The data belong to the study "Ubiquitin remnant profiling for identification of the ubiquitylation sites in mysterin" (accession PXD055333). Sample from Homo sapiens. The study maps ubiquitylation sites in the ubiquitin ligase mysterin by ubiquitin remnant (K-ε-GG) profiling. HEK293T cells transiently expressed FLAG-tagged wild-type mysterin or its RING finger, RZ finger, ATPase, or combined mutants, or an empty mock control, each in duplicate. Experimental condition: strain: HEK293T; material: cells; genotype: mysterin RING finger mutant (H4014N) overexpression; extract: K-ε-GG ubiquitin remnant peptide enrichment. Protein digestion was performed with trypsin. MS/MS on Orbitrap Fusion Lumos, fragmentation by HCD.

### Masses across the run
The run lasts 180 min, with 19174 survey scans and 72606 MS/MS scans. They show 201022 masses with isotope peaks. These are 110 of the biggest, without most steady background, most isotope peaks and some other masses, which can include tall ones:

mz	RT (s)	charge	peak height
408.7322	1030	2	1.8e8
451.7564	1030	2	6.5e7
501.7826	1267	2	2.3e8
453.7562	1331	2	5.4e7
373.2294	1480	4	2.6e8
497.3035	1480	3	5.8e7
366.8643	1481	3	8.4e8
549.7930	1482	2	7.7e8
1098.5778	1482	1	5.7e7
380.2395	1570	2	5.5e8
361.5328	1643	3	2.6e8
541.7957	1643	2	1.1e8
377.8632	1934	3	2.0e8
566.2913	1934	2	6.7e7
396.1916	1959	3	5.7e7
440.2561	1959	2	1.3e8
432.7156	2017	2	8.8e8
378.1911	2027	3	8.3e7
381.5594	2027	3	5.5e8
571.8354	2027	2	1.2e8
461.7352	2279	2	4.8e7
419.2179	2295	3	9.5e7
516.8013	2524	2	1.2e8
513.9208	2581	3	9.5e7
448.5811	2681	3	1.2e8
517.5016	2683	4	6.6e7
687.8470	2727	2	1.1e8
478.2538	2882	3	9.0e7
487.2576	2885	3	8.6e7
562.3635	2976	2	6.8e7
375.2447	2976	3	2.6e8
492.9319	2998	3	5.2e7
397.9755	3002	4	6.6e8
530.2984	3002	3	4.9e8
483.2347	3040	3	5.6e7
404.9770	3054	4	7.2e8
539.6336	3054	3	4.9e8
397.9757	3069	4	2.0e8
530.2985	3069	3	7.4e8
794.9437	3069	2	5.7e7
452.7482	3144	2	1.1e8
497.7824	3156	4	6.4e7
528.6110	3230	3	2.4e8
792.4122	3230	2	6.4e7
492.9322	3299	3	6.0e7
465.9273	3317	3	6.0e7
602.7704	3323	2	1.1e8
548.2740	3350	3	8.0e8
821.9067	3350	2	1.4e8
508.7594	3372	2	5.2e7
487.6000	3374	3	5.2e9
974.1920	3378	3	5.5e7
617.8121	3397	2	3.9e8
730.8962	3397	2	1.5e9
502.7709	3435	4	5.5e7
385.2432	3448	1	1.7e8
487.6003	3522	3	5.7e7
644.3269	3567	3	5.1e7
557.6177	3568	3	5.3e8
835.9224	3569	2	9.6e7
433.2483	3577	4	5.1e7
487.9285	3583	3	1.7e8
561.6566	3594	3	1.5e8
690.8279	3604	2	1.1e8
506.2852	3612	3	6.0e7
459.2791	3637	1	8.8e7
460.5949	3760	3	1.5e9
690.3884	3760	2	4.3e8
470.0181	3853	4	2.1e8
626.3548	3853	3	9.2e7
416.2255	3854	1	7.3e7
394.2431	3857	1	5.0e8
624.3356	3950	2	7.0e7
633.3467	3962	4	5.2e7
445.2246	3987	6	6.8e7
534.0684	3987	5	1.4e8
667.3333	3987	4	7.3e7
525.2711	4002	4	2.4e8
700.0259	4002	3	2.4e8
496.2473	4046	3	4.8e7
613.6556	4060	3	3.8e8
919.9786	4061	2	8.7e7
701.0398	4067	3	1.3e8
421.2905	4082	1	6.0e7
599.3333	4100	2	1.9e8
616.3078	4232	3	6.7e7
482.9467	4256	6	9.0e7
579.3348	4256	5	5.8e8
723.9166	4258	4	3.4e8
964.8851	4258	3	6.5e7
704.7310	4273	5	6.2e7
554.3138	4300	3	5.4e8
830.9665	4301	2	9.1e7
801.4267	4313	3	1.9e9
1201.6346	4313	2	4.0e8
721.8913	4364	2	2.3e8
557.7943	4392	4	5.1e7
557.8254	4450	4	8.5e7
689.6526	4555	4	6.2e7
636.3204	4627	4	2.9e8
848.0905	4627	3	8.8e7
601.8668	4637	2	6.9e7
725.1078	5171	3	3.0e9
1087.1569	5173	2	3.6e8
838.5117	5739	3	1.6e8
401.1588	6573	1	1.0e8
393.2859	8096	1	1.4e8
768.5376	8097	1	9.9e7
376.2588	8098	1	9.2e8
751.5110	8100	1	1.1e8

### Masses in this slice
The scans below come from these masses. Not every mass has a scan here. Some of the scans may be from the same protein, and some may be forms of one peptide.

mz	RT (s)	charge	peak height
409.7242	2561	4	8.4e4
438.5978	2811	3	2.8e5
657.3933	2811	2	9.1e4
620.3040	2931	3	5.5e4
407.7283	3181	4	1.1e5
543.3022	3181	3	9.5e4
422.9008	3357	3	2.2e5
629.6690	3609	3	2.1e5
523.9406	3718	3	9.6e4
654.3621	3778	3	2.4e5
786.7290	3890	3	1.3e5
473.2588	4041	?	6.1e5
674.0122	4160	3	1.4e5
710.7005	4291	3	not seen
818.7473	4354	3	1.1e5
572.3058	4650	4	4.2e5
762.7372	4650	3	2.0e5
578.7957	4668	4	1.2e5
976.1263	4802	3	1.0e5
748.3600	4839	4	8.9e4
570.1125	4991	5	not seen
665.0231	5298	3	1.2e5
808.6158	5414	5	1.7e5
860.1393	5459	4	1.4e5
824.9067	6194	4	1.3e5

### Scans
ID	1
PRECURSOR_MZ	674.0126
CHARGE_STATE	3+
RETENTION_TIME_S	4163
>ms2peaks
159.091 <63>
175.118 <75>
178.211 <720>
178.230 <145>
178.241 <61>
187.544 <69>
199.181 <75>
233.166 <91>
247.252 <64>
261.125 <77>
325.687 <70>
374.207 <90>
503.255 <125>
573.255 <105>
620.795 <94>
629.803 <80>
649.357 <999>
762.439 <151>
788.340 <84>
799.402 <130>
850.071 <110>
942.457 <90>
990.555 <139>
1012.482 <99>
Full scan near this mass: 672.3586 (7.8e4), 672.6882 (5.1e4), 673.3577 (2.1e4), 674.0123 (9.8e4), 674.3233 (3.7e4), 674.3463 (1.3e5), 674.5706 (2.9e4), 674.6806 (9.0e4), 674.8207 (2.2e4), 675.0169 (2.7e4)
Annotation: a2 (233.166), int. PY (261.125), int. IPY (374.207), int. PYLE (503.255), b8++ (573.255), b9-H2O++ (620.795), b9++ (629.803), y5 (649.357), y6 (762.439), b6 (788.340), y8 (990.555), b7-H2O (1012.482)
Interpretation: FLHC[+57.0215]TEK[+114.0429]DLIPYLEK
Conf.: 0.90
Protein: U5 small nuclear ribonucleoprotein 200 kDa helicase (SNRNP200, O75643)

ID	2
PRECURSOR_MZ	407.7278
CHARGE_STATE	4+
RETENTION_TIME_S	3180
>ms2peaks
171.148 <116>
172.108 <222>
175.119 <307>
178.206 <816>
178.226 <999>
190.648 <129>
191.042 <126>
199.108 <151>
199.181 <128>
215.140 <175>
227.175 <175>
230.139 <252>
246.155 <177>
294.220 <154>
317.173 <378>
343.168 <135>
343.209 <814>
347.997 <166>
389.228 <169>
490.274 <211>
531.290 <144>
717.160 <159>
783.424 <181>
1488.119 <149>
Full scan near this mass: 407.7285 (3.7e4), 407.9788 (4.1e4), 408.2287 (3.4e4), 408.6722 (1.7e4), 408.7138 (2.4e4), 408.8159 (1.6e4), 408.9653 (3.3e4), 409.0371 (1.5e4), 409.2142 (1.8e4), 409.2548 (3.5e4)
Annotation: y3++ (172.108), y1 (175.119), y2 (246.155), y3 (343.209), y4 (490.274), b6 (783.424)
Interpretation: GRPTK[+114.0429]EILEFPAR
Conf.: 0.90
Protein: Dedicator of cytokinesis protein 6 (DOCK6, Q96HP0)

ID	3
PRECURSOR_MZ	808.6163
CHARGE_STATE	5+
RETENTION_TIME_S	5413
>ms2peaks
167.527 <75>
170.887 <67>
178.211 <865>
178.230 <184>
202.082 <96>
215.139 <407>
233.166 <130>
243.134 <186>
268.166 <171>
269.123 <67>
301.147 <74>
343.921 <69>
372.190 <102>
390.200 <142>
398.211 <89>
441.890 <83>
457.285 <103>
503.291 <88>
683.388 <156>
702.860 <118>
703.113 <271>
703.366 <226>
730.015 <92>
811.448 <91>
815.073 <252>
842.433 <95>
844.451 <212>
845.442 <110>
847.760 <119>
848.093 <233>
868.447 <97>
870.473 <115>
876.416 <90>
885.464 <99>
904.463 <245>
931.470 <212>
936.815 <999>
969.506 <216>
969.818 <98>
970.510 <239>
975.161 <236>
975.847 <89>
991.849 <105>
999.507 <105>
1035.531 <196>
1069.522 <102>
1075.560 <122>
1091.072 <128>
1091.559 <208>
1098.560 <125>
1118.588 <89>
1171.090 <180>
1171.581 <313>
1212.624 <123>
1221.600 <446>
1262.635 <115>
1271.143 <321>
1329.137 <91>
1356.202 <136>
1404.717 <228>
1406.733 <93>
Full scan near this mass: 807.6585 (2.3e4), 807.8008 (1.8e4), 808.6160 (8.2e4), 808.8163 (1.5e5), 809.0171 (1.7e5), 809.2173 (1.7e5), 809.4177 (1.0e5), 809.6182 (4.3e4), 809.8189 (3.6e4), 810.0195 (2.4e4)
Annotation: int. SN (202.082), a2 (215.139), b2 (243.134), int. PGI (268.166), int. NPG (269.123), b3-H2O (372.190), b3 (390.200), b4 (503.291), y5 (683.388), y6 (811.448), y13++ (844.451), y20+++ (847.760), y20+++ iso1 (848.093), y21+++ (885.464), y22+++ (904.463), y23+++ (936.815), y8 (969.506), y8 iso1 (970.510), y17++ (1091.072), y9 (1098.560), y18++ (1171.090), y19++ (1221.600), y20-NH3++ (1262.635), y20++ (1271.143), y22++ (1356.202), y23++ (1404.717)
Interpretation: EIFISNITQANPGIVTC[+57.0215]LENHPHK[+114.0429]LETGQFLTFR
Conf.: 0.90
Protein: Ubiquitin-like modifier-activating enzyme 6 (UBA6, A0AVT1)

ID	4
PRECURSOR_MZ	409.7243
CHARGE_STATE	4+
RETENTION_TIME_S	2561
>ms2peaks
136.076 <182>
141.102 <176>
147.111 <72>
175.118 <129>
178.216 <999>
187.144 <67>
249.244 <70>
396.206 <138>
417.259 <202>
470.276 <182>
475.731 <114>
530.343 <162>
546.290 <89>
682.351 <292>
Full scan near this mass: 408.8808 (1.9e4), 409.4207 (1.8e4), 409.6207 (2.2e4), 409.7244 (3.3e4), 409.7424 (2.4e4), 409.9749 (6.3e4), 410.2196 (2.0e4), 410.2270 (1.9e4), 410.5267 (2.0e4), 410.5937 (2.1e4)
Annotation: y1 (175.118), y2 (417.259), b4 (470.276), b8++ (475.731), b6 (682.351)
Interpretation: LRAEPDHMVLGK[+114.0429]R
Conf.: 0.90
Protein: Isoleucine--tRNA ligase, cytoplasmic (IARS1, P41252)

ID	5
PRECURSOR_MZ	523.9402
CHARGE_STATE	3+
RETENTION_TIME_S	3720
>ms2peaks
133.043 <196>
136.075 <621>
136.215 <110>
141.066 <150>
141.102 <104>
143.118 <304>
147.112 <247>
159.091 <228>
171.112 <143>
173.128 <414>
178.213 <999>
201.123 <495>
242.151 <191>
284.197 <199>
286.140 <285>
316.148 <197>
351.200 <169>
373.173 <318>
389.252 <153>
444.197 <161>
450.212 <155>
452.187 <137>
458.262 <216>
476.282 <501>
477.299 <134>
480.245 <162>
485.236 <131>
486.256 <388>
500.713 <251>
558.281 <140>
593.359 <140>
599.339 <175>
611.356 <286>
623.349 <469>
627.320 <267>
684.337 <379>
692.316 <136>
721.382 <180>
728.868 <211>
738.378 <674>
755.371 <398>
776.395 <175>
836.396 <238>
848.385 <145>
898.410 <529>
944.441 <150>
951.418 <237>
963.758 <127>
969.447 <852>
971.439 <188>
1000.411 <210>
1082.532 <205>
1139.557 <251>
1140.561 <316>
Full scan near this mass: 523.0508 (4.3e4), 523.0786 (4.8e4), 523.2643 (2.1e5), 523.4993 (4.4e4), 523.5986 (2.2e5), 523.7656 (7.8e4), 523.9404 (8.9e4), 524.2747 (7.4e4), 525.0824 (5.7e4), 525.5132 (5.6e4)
Annotation: imm(Y) (136.075), y1 (147.112), y3 (351.200), y4 (480.245), y5 (627.320), y6 (684.337), y12++ (728.868), y7 (755.371)
Interpretation: LPK[+114.0429]YAQAGFEGFK
Conf.: 0.99
Protein: U5 small nuclear ribonucleoprotein 200 kDa helicase (SNRNP200, O75643)

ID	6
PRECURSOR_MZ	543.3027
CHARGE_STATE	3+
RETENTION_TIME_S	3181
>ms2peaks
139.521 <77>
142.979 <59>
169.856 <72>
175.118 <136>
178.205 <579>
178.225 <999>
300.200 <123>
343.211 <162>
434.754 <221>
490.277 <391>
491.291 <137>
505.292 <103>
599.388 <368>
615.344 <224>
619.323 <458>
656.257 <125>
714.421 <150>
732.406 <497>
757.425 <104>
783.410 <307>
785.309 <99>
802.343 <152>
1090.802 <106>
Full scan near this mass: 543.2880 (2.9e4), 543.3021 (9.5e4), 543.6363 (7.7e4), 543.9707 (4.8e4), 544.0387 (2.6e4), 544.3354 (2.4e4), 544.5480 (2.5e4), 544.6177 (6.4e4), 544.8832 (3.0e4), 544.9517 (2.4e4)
Same neutral mass as scan 2, at another charge and at about the same time. Shared peaks include scan 2's b6, y1, y3 and y4.
Annotation: y1 (175.118), y3 (343.211), y4 (490.277), b8++ (505.292), y5 (619.323), y6 (732.406), b6 (783.410)
Interpretation: GRPTK[+114.0429]EILEFPAR
Conf.: 0.99
Protein: Dedicator of cytokinesis protein 6 (DOCK6, Q96HP0)

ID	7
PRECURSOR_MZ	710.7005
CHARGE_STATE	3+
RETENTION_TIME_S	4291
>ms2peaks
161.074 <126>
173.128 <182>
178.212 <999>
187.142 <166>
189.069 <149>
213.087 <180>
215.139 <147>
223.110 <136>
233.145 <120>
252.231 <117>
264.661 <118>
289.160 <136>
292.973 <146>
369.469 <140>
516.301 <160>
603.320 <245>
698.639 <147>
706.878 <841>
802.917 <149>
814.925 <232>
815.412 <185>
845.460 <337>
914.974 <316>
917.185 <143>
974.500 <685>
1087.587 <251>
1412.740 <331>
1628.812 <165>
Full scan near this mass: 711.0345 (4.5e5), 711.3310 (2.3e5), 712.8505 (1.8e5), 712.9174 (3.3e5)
Annotation: a2 (161.074), int. IT-CO (187.142), b2 (189.069), int. DP (213.087), int. IT (215.139), y2 (289.160), b6 (603.320), y11++ (706.878), y13++ (814.925), b8 (815.412), y6 (845.460), y15++ (914.974), y7 (974.500), y8 (1087.587), y11 (1412.740), y13 (1628.812)
Interpretation: GMITVTDPDLIEK[+114.0429]SNLNR
Conf.: 0.99
Protein: Ubiquitin-like modifier-activating enzyme 6 (UBA6, A0AVT1)

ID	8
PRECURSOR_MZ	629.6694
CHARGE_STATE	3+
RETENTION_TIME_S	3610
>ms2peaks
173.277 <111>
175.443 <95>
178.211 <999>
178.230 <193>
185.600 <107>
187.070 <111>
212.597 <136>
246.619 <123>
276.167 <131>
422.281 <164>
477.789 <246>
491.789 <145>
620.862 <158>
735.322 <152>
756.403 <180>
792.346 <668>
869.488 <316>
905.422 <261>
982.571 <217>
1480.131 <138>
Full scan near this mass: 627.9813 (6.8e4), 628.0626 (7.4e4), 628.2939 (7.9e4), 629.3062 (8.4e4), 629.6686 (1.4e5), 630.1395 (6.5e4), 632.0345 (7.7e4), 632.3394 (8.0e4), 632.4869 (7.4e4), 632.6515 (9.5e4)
Annotation: y2 (276.167), b7++ (491.789), y6 (735.322), b5 (756.403), y7 (792.346), b6 (869.488), b7 (982.571)
Interpretation: RK[+114.0429]EIDLLLGQTDDTR
Conf.: 0.90
Protein: U5 small nuclear ribonucleoprotein 200 kDa helicase (SNRNP200, O75643)

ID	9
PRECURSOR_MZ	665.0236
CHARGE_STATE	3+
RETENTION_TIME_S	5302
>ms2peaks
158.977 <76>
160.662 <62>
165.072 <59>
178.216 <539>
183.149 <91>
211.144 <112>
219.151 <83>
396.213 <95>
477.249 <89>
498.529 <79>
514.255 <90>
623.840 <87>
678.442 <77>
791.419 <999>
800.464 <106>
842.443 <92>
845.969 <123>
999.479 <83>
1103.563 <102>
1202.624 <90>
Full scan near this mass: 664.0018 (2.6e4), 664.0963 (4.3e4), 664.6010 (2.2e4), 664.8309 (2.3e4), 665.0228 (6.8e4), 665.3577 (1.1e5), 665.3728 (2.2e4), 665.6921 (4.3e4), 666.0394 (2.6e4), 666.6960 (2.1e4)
Annotation: int. PL-CO (183.149), int. PL (211.144), y6++ (396.213), int. YK[+114.0429]A (477.249), b5 (514.255), y6 (791.419), int. PLIYK[+114.0429]A (800.464), b9 (1103.563), b10 (1202.624)
Interpretation: SDTPLIYK[+114.0429]AVPSWFVR
Conf.: 0.60
Competing matches: none of these (confidence 0.40)
Protein: Isoleucine--tRNA ligase, cytoplasmic (IARS1, P41252), if the peptide is right

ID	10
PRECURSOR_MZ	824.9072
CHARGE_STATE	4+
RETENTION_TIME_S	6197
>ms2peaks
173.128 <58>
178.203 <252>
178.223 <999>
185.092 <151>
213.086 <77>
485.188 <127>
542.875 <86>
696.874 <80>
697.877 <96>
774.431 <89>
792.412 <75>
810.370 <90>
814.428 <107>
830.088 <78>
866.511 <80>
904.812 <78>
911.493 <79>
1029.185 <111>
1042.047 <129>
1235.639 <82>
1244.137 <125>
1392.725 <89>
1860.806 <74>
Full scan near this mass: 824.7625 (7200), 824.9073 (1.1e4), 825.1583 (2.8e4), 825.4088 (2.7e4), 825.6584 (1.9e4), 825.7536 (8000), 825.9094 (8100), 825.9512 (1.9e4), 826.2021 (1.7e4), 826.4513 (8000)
Annotation: a2 (185.092), b2 (213.086), int. PEEE (485.188), y12++ (696.874), y6 (774.431), y7 (911.493), y17++ (1042.047), y20-NH3++ (1235.639), y20++ (1244.137), y12 (1392.725)
Interpretation: DPPEEEIPFC[+57.0215]TLK[+114.0429]SFPAAIEHTIQWAR
Conf.: 0.60
Competing matches: none of these (confidence 0.40)
Protein: Ubiquitin-like modifier-activating enzyme 6 (UBA6, A0AVT1), if the peptide is right

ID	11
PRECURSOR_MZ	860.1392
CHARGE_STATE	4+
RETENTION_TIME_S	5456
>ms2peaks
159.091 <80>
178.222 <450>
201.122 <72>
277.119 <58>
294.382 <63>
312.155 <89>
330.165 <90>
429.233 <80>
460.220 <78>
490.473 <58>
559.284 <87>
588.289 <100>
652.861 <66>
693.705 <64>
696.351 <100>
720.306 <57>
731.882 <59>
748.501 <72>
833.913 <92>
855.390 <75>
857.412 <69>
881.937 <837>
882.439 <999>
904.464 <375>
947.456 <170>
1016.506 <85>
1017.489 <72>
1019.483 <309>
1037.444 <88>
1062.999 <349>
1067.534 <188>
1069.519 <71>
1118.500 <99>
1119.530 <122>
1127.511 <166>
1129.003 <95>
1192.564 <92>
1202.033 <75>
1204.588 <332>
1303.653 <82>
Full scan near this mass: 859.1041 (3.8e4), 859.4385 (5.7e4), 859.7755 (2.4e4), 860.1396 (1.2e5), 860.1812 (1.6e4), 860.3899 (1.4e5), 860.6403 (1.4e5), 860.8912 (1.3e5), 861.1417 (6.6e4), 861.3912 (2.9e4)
Annotation: imm(W) (159.091), b2 (201.122), int. FE (277.119), b3-H2O (312.155), b3 (330.165), b4 (429.233), int. PYAQ (460.220), int. PYAQV (559.284), y13+++ (588.289), int. PYAQVH (696.351), y13++ (881.937), y13++ iso1 (882.439), y6 (904.464), y14++ (947.456), y16++ (1019.483), b8 (1037.444), y17++ (1062.999), y7 (1067.534), y18-H2O++ (1118.500), y18++ (1127.511), y8 (1204.588), y9 (1303.653)
Interpretation: ISEVFDC[+57.0215]WFESGSMPYAQVHYPFENK[+114.0429]R
Conf.: 0.99
Protein: Isoleucine--tRNA ligase, cytoplasmic (IARS1, P41252)

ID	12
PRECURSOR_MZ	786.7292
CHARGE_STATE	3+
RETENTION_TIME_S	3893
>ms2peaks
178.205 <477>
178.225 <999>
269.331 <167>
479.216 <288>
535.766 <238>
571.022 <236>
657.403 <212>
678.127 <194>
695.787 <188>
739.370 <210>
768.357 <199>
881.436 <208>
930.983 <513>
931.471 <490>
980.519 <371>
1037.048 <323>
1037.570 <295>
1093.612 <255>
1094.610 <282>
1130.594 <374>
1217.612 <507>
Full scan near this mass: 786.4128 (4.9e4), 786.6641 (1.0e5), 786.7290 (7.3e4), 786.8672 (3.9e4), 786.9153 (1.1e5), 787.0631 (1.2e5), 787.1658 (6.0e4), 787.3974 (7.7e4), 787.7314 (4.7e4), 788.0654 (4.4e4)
Annotation: y5 (657.403), y12++ (739.370), b6 (881.436), y9 (1130.594), y10 (1217.612)
Interpretation: LSK[+114.0429]FYQPYSEDTQQQIIR
Conf.: 0.60
Competing matches: none of these (confidence 0.40)
Protein: AP-3 complex subunit sigma-1 (AP3S1, Q92572), if the peptide is right

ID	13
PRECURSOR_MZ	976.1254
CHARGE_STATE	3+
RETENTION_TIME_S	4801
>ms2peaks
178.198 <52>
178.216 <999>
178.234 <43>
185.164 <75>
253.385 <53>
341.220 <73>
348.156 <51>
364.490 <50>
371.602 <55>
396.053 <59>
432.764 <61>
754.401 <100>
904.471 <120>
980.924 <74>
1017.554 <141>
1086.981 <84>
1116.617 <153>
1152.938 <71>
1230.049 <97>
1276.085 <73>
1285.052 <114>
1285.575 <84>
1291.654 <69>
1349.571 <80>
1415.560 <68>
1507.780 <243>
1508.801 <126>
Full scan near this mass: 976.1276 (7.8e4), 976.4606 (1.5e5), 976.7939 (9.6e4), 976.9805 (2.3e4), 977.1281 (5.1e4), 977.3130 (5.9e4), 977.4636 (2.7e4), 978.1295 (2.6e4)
Annotation: a2 (185.164), b3 (341.220), b7 (754.401), y7 (904.471), y8 (1017.554), y17++ (1086.981), y9 (1116.617), y21-NH3++ (1285.052), y12 (1507.780)
Interpretation: VLQQGDISEC[+57.0215]C[+57.0215]EPYMVLK[+114.0429]EVDTAK
Conf.: 0.85
Competing matches: none of these (confidence 0.15)
Protein: Dedicator of cytokinesis protein 6 (DOCK6, Q96HP0)

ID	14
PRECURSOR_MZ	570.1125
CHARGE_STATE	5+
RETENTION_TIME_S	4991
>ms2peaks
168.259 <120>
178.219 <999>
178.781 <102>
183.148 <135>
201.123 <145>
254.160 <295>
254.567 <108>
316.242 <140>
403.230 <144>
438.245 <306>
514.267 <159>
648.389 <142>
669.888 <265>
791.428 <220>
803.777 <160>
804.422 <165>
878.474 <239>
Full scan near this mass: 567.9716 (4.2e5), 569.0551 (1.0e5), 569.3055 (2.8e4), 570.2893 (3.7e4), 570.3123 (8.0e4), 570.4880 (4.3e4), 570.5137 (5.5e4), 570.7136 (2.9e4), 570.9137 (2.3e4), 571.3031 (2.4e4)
Annotation: y2-NH3 (201.123), b2 (254.160), y4 (403.230), b4 (438.245), y5-NH3 (514.267), b6 (648.389), y12++ (669.888), y7 (791.428), y20+++ (803.777), y8 (878.474)
Interpretation: RPPSPIK[+114.0429]FDLNEPLHLSFLQNAAK
Conf.: 0.90
Protein: Ubiquitin-like modifier-activating enzyme 6 (UBA6, A0AVT1)

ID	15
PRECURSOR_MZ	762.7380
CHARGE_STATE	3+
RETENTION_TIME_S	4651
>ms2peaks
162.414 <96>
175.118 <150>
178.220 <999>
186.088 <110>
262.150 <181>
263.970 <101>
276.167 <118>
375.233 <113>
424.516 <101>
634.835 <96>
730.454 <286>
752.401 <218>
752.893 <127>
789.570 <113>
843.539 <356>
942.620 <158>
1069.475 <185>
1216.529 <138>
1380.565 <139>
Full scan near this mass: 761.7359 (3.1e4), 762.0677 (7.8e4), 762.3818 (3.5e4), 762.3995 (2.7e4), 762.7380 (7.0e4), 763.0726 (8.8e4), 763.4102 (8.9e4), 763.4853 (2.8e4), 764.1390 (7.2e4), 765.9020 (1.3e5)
Annotation: y1 (175.118), y2 (262.150), y3 (375.233), y5 (730.454), y6 (843.539), b10 (1069.475), b11 (1216.529)
Interpretation: IQSGHSLEGC[+57.0215]FQVIK[+114.0429]LLSR
Conf.: 0.90
Protein: Ubiquitin-like modifier-activating enzyme 6 (UBA6, A0AVT1)

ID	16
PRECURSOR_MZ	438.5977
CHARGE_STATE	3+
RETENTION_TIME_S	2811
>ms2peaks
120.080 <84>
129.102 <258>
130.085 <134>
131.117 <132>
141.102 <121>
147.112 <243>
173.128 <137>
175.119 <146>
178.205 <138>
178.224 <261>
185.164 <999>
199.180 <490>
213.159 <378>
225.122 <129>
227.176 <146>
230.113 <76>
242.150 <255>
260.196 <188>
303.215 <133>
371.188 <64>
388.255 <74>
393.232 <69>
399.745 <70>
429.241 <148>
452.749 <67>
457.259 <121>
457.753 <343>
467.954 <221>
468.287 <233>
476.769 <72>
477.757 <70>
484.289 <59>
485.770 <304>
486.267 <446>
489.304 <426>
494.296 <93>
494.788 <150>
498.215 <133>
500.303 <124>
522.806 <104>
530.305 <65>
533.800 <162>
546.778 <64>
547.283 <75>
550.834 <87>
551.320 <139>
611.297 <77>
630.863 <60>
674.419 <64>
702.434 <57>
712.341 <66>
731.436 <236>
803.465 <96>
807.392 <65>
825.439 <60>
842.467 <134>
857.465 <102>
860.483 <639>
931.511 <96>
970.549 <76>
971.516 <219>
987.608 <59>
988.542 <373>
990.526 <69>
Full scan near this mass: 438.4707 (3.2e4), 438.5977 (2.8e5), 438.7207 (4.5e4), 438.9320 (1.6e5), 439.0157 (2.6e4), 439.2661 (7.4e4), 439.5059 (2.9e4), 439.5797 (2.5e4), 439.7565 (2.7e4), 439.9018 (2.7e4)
Annotation: y1-H2O (129.102), y1-NH3 (130.085), y1 (147.112), a2 (185.164), int. LI-CO (199.180), b2 (213.159), int. LI (227.176), int. TQ (230.113), int. IQ (242.150), y2 (260.196), y3 (388.255), y7-H2O++ (485.770), y7-NH3++ (486.267), y4 (489.304), y8++ (551.320), y5 (731.436), y6-H2O (842.467), y6 (860.483), y7-NH3 (971.516), y7 (988.542)
Interpretation: VLIQEK[+114.0429]TQLK
Conf.: 0.99
Protein: Isoleucine--tRNA ligase, cytoplasmic (IARS1, P41252)

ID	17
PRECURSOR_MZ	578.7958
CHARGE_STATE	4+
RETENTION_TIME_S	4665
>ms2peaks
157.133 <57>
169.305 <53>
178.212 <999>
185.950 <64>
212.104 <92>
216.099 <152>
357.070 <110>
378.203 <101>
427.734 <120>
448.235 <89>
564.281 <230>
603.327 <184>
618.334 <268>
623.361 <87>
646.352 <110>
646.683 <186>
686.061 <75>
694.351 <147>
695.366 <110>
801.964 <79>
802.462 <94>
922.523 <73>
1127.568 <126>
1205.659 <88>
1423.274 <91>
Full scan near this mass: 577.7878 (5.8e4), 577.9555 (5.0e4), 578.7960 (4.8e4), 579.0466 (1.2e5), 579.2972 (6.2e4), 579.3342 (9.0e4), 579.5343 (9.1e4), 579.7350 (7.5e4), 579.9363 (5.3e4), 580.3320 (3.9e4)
Annotation: b2 (216.099), y6++ (378.203), y7++ (427.734), y3 (448.235), y10++ (564.281), y5 (618.334), y16+++ (646.352), y16+++ iso1 (646.683), y12++ (694.351), y10 (1127.568)
Interpretation: SQC[+57.0215]PPIK[+114.0429]FISADVHGIWSR
Conf.: 0.90
Protein: Ubiquitin-like modifier-activating enzyme 6 (UBA6, A0AVT1)

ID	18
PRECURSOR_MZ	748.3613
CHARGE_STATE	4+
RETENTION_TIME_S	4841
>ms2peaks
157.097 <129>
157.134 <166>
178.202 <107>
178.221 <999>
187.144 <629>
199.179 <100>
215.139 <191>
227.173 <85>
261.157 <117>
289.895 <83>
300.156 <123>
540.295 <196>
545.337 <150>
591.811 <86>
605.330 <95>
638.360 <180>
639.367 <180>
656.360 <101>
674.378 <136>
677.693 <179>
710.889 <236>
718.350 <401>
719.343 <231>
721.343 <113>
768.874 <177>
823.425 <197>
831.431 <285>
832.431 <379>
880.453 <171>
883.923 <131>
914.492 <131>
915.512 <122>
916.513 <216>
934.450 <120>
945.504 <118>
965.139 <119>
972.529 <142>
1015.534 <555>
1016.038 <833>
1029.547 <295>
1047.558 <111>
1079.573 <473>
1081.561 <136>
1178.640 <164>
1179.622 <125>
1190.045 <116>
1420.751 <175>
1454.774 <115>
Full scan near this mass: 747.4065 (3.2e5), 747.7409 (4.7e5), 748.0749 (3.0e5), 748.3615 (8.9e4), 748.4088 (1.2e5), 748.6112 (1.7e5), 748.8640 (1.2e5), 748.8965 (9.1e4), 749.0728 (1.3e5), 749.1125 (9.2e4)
Annotation: b2 (157.097), y8++ (540.295), y5 (545.337), y6-H2O (656.360), y6 (674.378), y7 (916.513), y8 (1079.573), y9 (1178.640), y19-NH3++ (1190.045), y11 (1454.774)
Interpretation: VGFYGAHFGDLDEQEFVYK[+114.0429]EPSITK
Conf.: 0.90
Protein: Dedicator of cytokinesis protein 6 (DOCK6, Q96HP0)

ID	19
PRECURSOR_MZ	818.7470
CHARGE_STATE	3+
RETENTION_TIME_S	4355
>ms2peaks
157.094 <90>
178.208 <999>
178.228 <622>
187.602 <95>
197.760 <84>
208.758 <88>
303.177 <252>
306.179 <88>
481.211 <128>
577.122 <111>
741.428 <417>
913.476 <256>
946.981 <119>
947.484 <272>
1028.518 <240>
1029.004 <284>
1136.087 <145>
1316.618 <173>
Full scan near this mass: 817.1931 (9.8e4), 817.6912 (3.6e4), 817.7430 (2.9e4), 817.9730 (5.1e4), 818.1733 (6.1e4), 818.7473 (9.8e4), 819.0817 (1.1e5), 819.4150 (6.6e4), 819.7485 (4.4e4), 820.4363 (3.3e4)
Annotation: y2 (303.177), y6 (741.428), y8 (913.476), y16++ (946.981), y17++ (1028.518)
Interpretation: SPTLYGISHDDLK[+114.0429]GDPLLDQR
Conf.: 0.90
Protein: U5 small nuclear ribonucleoprotein 200 kDa helicase (SNRNP200, O75643)

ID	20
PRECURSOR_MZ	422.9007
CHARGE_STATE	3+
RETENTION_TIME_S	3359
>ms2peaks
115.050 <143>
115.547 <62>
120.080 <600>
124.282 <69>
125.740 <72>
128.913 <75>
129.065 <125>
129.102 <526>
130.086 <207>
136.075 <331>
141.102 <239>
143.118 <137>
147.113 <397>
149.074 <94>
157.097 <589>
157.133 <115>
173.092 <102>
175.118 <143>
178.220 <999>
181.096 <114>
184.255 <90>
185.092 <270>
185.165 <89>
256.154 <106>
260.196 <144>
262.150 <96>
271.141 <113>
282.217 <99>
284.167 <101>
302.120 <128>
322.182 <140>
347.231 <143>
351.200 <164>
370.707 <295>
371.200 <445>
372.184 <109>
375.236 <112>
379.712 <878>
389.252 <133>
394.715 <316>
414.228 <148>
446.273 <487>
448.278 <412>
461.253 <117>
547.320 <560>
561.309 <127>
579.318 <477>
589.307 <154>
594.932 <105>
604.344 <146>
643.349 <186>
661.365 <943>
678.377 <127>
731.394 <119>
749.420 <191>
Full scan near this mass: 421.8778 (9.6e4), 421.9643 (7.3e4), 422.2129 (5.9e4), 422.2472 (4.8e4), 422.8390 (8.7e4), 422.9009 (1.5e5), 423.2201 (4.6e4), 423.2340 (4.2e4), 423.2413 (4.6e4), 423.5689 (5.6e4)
Annotation: imm(F) (120.080), b2 (129.065), y1-H2O (129.102), y1-NH3 (130.086), y1 (147.113), y2 (260.196), y3 (347.231), y4 (448.278), int. AFK[+114.0429] (461.253), y5-H2O (561.309), y5 (579.318), b5 (589.307), y6-NH3 (661.365), y6 (678.377), y7 (749.420)
Interpretation: GAFK[+114.0429]AVMTSIK
Conf.: 0.99
Protein: Isoleucine--tRNA ligase, cytoplasmic (IARS1, P41252)

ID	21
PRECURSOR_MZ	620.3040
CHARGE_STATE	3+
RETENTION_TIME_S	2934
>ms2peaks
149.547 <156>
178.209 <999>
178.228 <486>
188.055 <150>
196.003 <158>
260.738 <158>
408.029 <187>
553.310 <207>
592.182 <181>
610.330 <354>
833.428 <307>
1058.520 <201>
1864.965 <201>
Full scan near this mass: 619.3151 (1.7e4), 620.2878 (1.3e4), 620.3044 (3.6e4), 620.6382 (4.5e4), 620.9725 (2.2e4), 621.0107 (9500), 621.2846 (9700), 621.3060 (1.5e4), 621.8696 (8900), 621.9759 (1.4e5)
Annotation: b4 (553.310), b5 (610.330), y7 (833.428)
Interpretation: K[+114.0429]PNVGC[+57.0215]QQDSEELLK
Conf.: 0.60
Competing matches: none of these (confidence 0.40)
Protein: Ubiquitin-like modifier-activating enzyme 6 (UBA6, A0AVT1), if the peptide is right

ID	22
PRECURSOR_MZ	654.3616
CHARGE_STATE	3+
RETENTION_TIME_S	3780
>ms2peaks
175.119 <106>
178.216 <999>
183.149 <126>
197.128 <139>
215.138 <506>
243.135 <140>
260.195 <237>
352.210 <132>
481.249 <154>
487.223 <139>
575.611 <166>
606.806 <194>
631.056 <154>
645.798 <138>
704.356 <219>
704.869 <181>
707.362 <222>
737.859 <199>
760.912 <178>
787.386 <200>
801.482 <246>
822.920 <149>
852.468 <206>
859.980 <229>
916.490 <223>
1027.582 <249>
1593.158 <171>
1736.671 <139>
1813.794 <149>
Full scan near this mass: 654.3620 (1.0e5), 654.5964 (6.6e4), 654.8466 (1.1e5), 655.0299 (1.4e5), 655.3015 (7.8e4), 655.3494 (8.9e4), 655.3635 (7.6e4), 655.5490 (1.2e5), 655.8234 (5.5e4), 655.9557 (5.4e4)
Annotation: a2 (215.138), b2 (243.135), y2 (260.195), y11++ (704.356), y12++ (760.912), y6 (801.482), y14++ (859.980), b8-H2O (916.490), y8 (1027.582)
Interpretation: EIVVIHQDPEALK[+114.0429]DIK
Conf.: 0.90
Protein: Isoleucine--tRNA ligase, cytoplasmic (IARS1, P41252)

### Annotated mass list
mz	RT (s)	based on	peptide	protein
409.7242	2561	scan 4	LRAEPDHMVLGK[+114.0429]R	IARS1
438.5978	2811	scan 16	VLIQEK[+114.0429]TQLK	IARS1
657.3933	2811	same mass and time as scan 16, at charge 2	VLIQEK[+114.0429]TQLK	IARS1
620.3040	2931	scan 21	K[+114.0429]PNVGC[+57.0215]QQDSEELLK (uncertain)	UBA6, if the peptide is right
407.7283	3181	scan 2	GRPTK[+114.0429]EILEFPAR	DOCK6
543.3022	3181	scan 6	GRPTK[+114.0429]EILEFPAR	DOCK6
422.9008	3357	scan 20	GAFK[+114.0429]AVMTSIK	IARS1
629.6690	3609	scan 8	RK[+114.0429]EIDLLLGQTDDTR	SNRNP200
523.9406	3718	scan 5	LPK[+114.0429]YAQAGFEGFK	SNRNP200
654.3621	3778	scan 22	EIVVIHQDPEALK[+114.0429]DIK	IARS1
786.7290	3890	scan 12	LSK[+114.0429]FYQPYSEDTQQQIIR (uncertain)	AP3S1, if the peptide is right
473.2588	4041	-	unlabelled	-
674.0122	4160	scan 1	FLHC[+57.0215]TEK[+114.0429]DLIPYLEK	SNRNP200
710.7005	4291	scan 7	GMITVTDPDLIEK[+114.0429]SNLNR	UBA6
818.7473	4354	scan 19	SPTLYGISHDDLK[+114.0429]GDPLLDQR	SNRNP200
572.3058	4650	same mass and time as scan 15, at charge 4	IQSGHSLEGC[+57.0215]FQVIK[+114.0429]LLSR	UBA6
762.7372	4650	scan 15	IQSGHSLEGC[+57.0215]FQVIK[+114.0429]LLSR	UBA6
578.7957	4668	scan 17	SQC[+57.0215]PPIK[+114.0429]FISADVHGIWSR	UBA6
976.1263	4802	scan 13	VLQQGDISEC[+57.0215]C[+57.0215]EPYMVLK[+114.0429]EVDTAK	DOCK6
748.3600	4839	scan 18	VGFYGAHFGDLDEQEFVYK[+114.0429]EPSITK	DOCK6
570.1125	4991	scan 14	RPPSPIK[+114.0429]FDLNEPLHLSFLQNAAK	UBA6
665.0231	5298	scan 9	SDTPLIYK[+114.0429]AVPSWFVR (uncertain)	IARS1, if the peptide is right
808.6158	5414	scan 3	EIFISNITQANPGIVTC[+57.0215]LENHPHK[+114.0429]LETGQFLTFR	UBA6
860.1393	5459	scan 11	ISEVFDC[+57.0215]WFESGSMPYAQVHYPFENK[+114.0429]R	IARS1
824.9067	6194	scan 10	DPPEEEIPFC[+57.0215]TLK[+114.0429]SFPAAIEHTIQWAR (uncertain)	UBA6, if the peptide is right

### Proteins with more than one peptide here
- Scans 1, 5, 8 and 19: 4 peptides of U5 small nuclear ribonucleoprotein 200 kDa helicase (SNRNP200, O75643). These scans cover residues 154-168, 467-479, 932-952 and 1589-1603 of its 2136 residues.
- Scans 2, 6, 13 and 18: 3 peptides of Dedicator of cytokinesis protein 6 (DOCK6, Q96HP0). These scans cover residues 345-368, 526-538 and 1754-1778 of its 2047 residues.
- Scans 3, 7, 14, 15 and 17: 5 peptides of Ubiquitin-like modifier-activating enzyme 6 (UBA6, A0AVT1). These scans cover residues 176-194, 215-248, 491-508, 673-691 and 740-763 of its 1052 residues. Scans 10 and 21 may belong here too.
- Scans 4, 11, 16, 20 and 22: 5 peptides of Isoleucine--tRNA ligase, cytoplasmic (IARS1, P41252). These scans cover residues 520-546, 849-864, 892-904, 907-917 and 1052-1061 of its 1262 residues. Scan 9 may belong here too.